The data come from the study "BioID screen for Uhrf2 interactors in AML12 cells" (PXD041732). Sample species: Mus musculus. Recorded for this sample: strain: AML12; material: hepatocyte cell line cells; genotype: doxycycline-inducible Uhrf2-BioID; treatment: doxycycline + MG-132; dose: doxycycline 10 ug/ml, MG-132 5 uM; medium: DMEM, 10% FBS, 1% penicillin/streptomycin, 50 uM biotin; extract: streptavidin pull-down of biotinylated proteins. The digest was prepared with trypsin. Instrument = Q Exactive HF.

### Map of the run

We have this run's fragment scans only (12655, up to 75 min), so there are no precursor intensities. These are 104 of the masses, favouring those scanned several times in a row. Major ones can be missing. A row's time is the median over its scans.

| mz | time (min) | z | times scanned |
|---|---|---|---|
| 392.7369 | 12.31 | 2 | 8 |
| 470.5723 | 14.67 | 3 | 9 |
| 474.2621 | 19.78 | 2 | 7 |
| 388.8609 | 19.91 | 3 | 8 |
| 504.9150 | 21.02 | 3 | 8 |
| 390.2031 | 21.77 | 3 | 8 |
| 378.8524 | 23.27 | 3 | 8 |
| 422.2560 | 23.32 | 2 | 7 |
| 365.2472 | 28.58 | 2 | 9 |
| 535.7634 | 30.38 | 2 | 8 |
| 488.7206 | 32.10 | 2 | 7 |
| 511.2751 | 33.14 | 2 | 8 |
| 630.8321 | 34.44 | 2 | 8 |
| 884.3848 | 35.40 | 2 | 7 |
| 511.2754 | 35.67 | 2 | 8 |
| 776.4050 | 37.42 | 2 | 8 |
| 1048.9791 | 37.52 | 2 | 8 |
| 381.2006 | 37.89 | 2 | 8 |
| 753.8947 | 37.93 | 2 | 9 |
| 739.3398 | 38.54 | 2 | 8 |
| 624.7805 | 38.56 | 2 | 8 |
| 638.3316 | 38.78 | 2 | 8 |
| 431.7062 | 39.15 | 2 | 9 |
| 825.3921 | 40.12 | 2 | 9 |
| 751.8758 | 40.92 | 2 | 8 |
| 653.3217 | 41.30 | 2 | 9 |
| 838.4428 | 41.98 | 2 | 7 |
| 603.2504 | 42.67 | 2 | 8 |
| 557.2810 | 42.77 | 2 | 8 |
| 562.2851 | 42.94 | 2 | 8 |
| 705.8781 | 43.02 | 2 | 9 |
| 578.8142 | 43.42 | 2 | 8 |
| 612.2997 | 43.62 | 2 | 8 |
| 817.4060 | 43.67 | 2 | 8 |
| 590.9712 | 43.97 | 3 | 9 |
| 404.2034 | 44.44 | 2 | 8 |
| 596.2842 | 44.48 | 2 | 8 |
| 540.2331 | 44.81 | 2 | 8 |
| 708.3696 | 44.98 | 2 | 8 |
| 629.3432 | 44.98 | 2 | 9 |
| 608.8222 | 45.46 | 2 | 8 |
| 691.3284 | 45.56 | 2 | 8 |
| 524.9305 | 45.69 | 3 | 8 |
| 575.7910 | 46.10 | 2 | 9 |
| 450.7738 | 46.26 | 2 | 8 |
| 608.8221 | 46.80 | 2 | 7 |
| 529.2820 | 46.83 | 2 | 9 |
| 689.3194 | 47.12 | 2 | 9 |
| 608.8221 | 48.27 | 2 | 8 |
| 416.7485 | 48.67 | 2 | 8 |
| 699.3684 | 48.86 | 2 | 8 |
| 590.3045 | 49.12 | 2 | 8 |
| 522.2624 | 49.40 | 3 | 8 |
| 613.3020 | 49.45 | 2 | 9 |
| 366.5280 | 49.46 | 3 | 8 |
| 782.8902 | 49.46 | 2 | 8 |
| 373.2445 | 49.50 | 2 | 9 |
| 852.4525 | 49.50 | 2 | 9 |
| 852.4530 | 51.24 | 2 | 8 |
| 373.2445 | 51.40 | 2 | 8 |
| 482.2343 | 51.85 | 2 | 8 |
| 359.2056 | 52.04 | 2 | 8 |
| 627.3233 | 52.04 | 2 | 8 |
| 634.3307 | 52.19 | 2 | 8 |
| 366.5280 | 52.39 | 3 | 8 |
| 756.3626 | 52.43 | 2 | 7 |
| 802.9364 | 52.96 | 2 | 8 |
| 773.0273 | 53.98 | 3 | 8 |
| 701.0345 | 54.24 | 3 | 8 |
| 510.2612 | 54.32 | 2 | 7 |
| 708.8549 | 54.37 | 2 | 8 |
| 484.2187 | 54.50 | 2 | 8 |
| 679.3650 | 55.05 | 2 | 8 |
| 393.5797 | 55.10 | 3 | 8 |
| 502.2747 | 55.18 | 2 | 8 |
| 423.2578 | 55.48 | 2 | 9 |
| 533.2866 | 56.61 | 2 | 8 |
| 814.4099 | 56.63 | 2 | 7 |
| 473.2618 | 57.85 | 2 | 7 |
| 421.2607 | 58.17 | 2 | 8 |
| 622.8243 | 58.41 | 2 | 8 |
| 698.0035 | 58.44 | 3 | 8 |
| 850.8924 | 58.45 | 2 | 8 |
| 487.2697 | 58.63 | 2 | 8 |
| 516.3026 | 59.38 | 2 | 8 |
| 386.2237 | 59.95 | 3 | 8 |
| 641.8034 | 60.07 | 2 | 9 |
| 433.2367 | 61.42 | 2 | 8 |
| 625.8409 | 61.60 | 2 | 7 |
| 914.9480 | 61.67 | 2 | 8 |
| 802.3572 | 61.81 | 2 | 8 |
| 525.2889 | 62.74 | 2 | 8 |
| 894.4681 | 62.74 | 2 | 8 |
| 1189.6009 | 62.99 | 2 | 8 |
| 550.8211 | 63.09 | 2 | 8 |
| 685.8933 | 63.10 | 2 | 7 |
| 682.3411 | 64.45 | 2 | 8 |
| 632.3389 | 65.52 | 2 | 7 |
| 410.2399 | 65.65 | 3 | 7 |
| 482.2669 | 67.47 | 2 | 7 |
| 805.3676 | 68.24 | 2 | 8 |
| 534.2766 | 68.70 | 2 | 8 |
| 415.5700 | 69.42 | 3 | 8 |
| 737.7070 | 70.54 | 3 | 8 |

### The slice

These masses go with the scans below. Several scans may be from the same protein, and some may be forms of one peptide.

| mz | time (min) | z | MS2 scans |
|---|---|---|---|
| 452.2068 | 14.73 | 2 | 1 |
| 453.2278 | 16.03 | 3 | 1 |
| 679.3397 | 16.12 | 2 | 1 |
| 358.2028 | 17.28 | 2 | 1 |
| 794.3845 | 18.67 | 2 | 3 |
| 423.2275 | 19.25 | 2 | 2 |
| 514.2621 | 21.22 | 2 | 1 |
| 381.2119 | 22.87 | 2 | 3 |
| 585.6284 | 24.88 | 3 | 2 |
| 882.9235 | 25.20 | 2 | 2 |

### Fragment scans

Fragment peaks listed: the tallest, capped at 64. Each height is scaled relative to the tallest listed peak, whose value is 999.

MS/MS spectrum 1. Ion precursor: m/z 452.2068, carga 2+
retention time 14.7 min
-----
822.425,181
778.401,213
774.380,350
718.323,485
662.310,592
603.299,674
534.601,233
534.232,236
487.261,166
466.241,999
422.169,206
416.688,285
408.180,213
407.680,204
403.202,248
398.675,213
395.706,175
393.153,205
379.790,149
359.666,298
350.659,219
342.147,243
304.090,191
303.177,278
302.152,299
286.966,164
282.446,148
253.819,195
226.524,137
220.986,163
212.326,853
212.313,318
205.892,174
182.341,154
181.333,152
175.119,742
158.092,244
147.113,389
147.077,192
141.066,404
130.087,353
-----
Fragment ions:
y1 +R	175.119
y2 +Q	303.177
y3 +Y	466.241
y4 +H	603.299
y4^2	302.152
y5 +D	718.323
y5^2	359.666
y6^2 +N	416.688
y5-H2O^2	350.659
y6-H2O^2	407.680
y6-NH3^2	408.180
a2	158.092
Suggested sequence: ANDHYQR
How sure: near certain, 99%

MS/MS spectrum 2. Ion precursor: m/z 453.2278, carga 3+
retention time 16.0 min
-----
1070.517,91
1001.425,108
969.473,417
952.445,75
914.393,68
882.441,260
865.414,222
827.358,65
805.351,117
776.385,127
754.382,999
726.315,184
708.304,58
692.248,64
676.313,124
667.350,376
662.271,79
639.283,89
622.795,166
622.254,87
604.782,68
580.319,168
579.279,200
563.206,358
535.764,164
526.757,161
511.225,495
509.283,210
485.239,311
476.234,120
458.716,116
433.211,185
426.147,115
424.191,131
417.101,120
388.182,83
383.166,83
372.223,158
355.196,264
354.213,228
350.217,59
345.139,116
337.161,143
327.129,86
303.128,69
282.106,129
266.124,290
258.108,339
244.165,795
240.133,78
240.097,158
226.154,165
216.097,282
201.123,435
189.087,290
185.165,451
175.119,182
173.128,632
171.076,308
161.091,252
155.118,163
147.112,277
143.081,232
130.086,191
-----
Fragment ions:
y1 +K	147.112
y2 +P	244.165
y3 +Q	372.223
y4 +H	509.283
y5 +A	580.319
y6 +S	667.350
y7 +S	754.382
y8 +Q	882.441
y9 +S	969.473
y9^2	485.239
y10 +T	1070.517
y10^2	535.764
y11^2 +S	579.279
y12^2 +S	622.795
b2 +LS	201.123
b5 +STS	476.234
y1-NH3	130.086
y2-H2O	226.154
y3-H2O	354.213
y3-NH3	355.196
y8-NH3	865.414
y8-NH3^2	433.211
y9-NH3	952.445
y10-H2O^2	526.757
a2	173.128
int ST-CO	161.091
int ST-H2O	171.076
int ST	189.087
int SQ	216.097
int HQ	266.124
int SQS	303.128
int AHQ	337.161
int SSAH	383.166
int SAHQ	424.191
Suggested sequence: LSSTSQSSAHQPK
How sure: near certain, 99%

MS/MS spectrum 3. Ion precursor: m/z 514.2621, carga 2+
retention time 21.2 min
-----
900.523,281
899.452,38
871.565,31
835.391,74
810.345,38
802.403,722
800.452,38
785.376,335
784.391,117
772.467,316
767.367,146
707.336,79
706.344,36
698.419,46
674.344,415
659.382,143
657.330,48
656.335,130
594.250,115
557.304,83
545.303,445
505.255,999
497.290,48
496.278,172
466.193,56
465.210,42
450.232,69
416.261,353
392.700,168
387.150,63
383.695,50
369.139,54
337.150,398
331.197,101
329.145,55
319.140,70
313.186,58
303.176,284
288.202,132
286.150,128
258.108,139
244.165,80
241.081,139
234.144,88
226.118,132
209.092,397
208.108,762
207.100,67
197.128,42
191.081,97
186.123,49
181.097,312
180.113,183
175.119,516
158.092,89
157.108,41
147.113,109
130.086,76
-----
Fragment ions:
y1 +R	175.119
y2 +Q	303.176
y3 +L	416.261
y4 +E	545.303
y5 +E	674.344
y6 +Q	802.403
y7 +P	899.452
y7^2	450.232
b2 +QP	226.118
y1-H2O	157.108
y1-NH3	158.092
y2-NH3	286.150
y5-H2O	656.335
y6-H2O	784.391
y6-NH3	785.376
y6-H2O^2	392.700
b2-H2O	208.108
b2-NH3	209.092
b3-NH3	337.150
b4-H2O	465.210
b4-NH3	466.193
b5-H2O	594.250
b6-H2O	707.336
b7-H2O	835.391
precursor-H2O^2	505.255
int QE	258.108
int QEE-H2O	369.139
int QEE	387.150
Suggested sequence: QPQEELQR
How sure: near certain, 99%

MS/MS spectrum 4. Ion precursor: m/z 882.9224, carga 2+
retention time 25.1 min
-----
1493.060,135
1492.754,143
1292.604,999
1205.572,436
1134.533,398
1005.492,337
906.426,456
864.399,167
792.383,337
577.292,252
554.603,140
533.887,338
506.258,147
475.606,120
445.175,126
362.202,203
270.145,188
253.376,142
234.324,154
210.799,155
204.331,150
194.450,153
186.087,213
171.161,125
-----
Fragment ions:
y3 +SQK	362.202
y5 +GS	506.258
y6 +A	577.292
y8 +SQ	792.383
y9 +N	906.426
y10 +V	1005.492
y11 +E	1134.533
y12 +A	1205.572
y13 +S	1292.604
b2 +GQ	186.087
Suggested sequence: GQSTVSAEVNSQAGSSQK
How sure: near certain, 99%

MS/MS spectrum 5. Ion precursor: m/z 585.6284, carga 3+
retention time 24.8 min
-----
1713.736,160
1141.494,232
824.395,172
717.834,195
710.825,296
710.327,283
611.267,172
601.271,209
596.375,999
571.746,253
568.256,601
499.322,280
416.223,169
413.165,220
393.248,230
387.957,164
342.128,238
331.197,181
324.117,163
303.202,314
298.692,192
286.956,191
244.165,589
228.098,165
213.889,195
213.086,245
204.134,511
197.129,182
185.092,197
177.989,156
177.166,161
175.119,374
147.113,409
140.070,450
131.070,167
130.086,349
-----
Fragment ions:
y1 +K	147.113
y2 +G	204.134
y3 +V	303.202
y5 +PV	499.322
y6 +P	596.375
y6^2	298.692
y1-NH3	130.086
b2-NH3	213.086
b3-NH3	342.128
b4-NH3	413.165
b10-H2O	1141.494
b13-H2O^2	717.834
int PV	197.129
int PPVV	393.248
Suggested sequence: QTEAEDRNSQPPVVGK
How sure: very likely, 90%

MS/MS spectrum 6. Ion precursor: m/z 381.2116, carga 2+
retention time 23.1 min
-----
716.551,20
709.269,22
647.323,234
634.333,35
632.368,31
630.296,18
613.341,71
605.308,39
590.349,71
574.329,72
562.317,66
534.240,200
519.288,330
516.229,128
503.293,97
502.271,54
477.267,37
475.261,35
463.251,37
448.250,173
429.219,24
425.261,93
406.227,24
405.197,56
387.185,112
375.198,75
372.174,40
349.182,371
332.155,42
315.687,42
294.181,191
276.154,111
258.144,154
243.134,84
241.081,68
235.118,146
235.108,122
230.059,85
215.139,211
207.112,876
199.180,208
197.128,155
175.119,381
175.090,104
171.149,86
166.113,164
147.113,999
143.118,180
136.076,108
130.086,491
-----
Fragment ions:
y1 +R	175.119
y3 +SS	349.182
y4 +V	448.250
y5 +A	519.288
y6 +L	632.368
b2 +EL	243.134
y3-NH3	332.155
a2	215.139
int AVS	258.144
Suggested sequence: ELAVSSR
How sure: near certain, 98%

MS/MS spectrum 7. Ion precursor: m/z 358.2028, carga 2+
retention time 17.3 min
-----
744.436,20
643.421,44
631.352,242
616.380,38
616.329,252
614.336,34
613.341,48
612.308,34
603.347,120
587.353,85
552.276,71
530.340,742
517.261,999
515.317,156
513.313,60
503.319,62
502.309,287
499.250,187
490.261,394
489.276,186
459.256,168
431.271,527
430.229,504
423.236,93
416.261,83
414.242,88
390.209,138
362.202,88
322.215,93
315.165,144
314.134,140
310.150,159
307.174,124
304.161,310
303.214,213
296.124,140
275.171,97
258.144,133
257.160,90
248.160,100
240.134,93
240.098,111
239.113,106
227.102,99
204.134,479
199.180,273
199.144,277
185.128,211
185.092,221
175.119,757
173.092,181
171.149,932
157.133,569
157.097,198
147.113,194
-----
Fragment ions:
y1 +K	147.113
y2 +G	204.134
y4 +PE	430.229
y5 +S	517.261
y6 +V	616.329
b2 +VV	199.144
y3-H2O	315.165
y5-H2O	499.250
a2	171.149
int SPE-H2O	296.124
int SPE	314.134
Suggested sequence: VVSPEGK
How sure: near certain, 98%

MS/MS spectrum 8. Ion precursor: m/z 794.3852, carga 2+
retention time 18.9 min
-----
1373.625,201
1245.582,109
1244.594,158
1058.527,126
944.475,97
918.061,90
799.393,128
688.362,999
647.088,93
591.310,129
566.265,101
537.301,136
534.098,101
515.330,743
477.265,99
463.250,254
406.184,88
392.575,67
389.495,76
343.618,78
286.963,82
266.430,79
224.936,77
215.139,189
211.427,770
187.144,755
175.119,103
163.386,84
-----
Fragment ions:
y4	463.250
y5 +Q	591.310
y6 +P	688.362
y8 +QQ	944.475
y9 +N	1058.527
y11 +GE	1244.594
y12 +E	1373.625
b2 +TI	215.139
y7-NH3	799.393
a2	187.144
Suggested sequence: TIEGENQQPQSQTK
How sure: near certain, 99%

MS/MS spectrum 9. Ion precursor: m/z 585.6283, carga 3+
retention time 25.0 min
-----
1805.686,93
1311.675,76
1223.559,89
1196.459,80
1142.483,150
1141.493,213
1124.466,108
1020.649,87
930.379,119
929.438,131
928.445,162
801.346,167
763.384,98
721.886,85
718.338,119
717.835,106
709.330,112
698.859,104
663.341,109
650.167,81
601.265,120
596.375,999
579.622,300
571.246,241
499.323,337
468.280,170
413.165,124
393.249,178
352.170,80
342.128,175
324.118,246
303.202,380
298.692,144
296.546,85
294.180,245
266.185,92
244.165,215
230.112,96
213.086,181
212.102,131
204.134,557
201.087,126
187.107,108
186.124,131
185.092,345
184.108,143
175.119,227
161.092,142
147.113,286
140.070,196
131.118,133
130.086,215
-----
The same precursor as scan 5 and at about the same time. Recurring here: that scan's y1, y2, y3, y5, y6 and y6^2.
Fragment ions:
y1 +K	147.113
y2 +G	204.134
y3 +V	303.202
y5 +PV	499.323
y6 +P	596.375
y6^2	298.692
y12^2	663.341
y13^2 +A	698.859
y14^2 +E	763.384
b2 +QT	230.112
y1-NH3	130.086
y2-H2O	186.124
y2-NH3	187.107
b2-H2O	212.102
b2-NH3	213.086
b3-NH3	342.128
b4-NH3	413.165
b10-H2O	1141.493
b10-H2O^2	571.246
b13-H2O^2	717.835
precursor-H2O^3	579.622
int EA	201.087
int PPV	294.180
int PPVV	393.249
b13-H2O^2 iso1	718.338
Suggested sequence: QTEAEDRNSQPPVVGK
How sure: near certain, 99%

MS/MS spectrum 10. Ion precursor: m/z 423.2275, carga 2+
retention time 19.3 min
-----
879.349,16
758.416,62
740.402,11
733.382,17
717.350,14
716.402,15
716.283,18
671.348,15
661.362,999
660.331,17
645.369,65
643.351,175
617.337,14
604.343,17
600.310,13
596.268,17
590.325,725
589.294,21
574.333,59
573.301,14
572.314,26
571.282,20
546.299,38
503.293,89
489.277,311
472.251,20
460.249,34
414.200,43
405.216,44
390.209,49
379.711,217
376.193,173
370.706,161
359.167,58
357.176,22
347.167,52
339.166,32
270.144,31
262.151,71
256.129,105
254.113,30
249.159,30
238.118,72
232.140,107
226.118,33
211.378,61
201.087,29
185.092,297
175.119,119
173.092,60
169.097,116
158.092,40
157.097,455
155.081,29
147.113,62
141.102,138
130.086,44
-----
Fragment ions:
y1 +R	175.119
y2 +S	262.151
y3 +Q	390.209
y4 +L	503.293
y5 +A	574.333
y6 +A	645.369
y7 +A	716.402
b2 +EA	201.087
y1-NH3	158.092
b3-H2O	254.113
a2	173.092
Suggested sequence: EAAALQSR
How sure: very likely, 90%
Apparently also in the isolation window: QGAEIDGR [z=2] - y2 232.140, y3 347.167, y4 460.249, y5 589.294, y6 660.331, y7 717.350

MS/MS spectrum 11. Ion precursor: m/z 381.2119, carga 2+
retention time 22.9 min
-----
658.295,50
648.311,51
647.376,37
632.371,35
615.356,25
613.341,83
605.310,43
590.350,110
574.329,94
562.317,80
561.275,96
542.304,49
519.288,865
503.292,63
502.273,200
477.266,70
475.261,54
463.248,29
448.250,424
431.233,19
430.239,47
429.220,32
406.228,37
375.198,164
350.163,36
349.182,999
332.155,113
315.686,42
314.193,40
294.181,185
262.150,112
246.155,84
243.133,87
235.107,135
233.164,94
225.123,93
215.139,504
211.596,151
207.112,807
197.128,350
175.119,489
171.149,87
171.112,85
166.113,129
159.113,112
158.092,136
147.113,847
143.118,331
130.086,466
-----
The same precursor as scan 6 and at about the same time. The peaks in common include that scan's b2, y1, y3, y4, y5 and y6.
Fragment ions:
y1 +R	175.119
y2 +S	262.150
y3 +S	349.182
y4 +V	448.250
y5 +A	519.288
y6 +L	632.371
b2 +EL	243.133
y1-NH3	158.092
y3-NH3	332.155
y4-H2O	430.239
b2-H2O	225.123
a2	215.139
int AV-CO	143.118
int AV	171.112
Suggested sequence: ELAVSSR
How sure: near certain, 99%

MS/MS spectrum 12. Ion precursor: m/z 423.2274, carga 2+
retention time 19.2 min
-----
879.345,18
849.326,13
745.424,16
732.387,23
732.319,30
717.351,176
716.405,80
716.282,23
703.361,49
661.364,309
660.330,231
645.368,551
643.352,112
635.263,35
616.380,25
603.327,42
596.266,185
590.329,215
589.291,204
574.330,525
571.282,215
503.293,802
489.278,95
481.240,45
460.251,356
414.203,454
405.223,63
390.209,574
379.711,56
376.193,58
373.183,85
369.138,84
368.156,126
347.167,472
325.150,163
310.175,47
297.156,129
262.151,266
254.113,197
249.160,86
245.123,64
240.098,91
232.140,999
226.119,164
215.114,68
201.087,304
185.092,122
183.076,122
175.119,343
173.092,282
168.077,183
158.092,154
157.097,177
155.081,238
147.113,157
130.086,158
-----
Same precursor as scan 10 and at about the same time. Shared peaks include scan 10's b2, y1, y2, y3, y4, y5, y6 and y7.
Fragment ions:
y1 +R	175.119
y2 +S	262.151
y3 +Q	390.209
y4 +L	503.293
y5 +A	574.330
y6 +A	645.368
y7 +A	716.405
b2 +EA	201.087
y1-NH3	158.092
y2-NH3	245.123
y3-NH3	373.183
b2-H2O	183.076
b3-H2O	254.113
b4-H2O	325.150
a2	173.092
Suggested sequence: EAAALQSR
How sure: near certain, 99%
Apparently also in the isolation window: QGAEIDGR [z=2] - y2 232.140, y3 347.167, y4 460.251, y5 589.291, y6 660.330, y7 717.351

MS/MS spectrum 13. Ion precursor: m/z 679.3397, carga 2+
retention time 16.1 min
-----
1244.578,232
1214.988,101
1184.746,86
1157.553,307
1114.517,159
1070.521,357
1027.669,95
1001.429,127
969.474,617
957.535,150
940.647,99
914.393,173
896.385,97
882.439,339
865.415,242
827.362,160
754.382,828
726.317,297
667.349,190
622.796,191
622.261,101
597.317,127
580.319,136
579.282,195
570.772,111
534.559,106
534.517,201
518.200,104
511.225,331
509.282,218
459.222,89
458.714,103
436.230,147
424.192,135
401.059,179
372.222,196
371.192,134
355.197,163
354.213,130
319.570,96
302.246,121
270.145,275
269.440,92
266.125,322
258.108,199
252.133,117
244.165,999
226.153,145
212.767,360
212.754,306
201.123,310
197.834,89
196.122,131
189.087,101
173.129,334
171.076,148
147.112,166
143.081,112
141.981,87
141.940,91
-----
The same neutral mass as scan 2, in a different charge state and at about the same time. Recurring here: scan 2's y5, y6, y7, y8, y9, y10, y11^2 and y12^2.
Fragment ions:
y1 +K	147.112
y2 +P	244.165
y3 +Q	372.222
y4 +H	509.282
y5 +A	580.319
y6 +S	667.349
y7 +S	754.382
y8 +Q	882.439
y9 +S	969.474
y10 +T	1070.521
y11 +S	1157.553
y11^2	579.282
y12 +S	1244.578
y12^2	622.796
b2 +LS	201.123
b11	1114.517
y2-H2O	226.153
y3-H2O	354.213
y3-NH3	355.197
y8-NH3	865.415
y11-NH3^2	570.772
b3-H2O	270.145
b4-H2O	371.192
a2	173.129
int ST-H2O	171.076
int ST	189.087
int HQ	266.125
int SAHQ	424.192
Suggested sequence: LSSTSQSSAHQPK
How sure: near certain, 99%

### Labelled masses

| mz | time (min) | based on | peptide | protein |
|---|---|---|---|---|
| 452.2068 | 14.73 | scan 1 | ANDHYQR | Pprc1 |
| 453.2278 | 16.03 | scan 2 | LSSTSQSSAHQPK | Card6 |
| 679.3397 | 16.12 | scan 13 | LSSTSQSSAHQPK | Card6 |
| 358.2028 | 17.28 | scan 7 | VVSPEGK | Pprc1 |
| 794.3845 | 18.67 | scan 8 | TIEGENQQPQSQTK | Card6 |
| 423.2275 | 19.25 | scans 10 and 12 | EAAALQSR | Pprc1 |
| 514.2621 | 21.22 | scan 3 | QPQEELQR | Pprc1 |
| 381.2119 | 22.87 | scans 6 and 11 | ELAVSSR | Card6 |
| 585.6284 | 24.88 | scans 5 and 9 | QTEAEDRNSQPPVVGK | Pprc1 |
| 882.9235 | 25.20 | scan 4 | GQSTVSAEVNSQAGSSQK | Pprc1 |

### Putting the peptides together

- Scans 1, 3, 4, 5, 7, 9, 10 and 12: 6 peptides of Peroxisome proliferator-activated receptor gamma coactivator-related protein 1 (Pprc1, Q6NZN1). These scans cover residues 478-511, 695-701, 738-753 and 1503-1509 of its 1644 residues.
- Scans 2, 6, 8, 11 and 13: 3 peptides of Caspase recruitment domain family, member 6 (Card6, E9PWH2). These scans cover residues 151-157, 664-677 and 928-940 of its 1175 residues.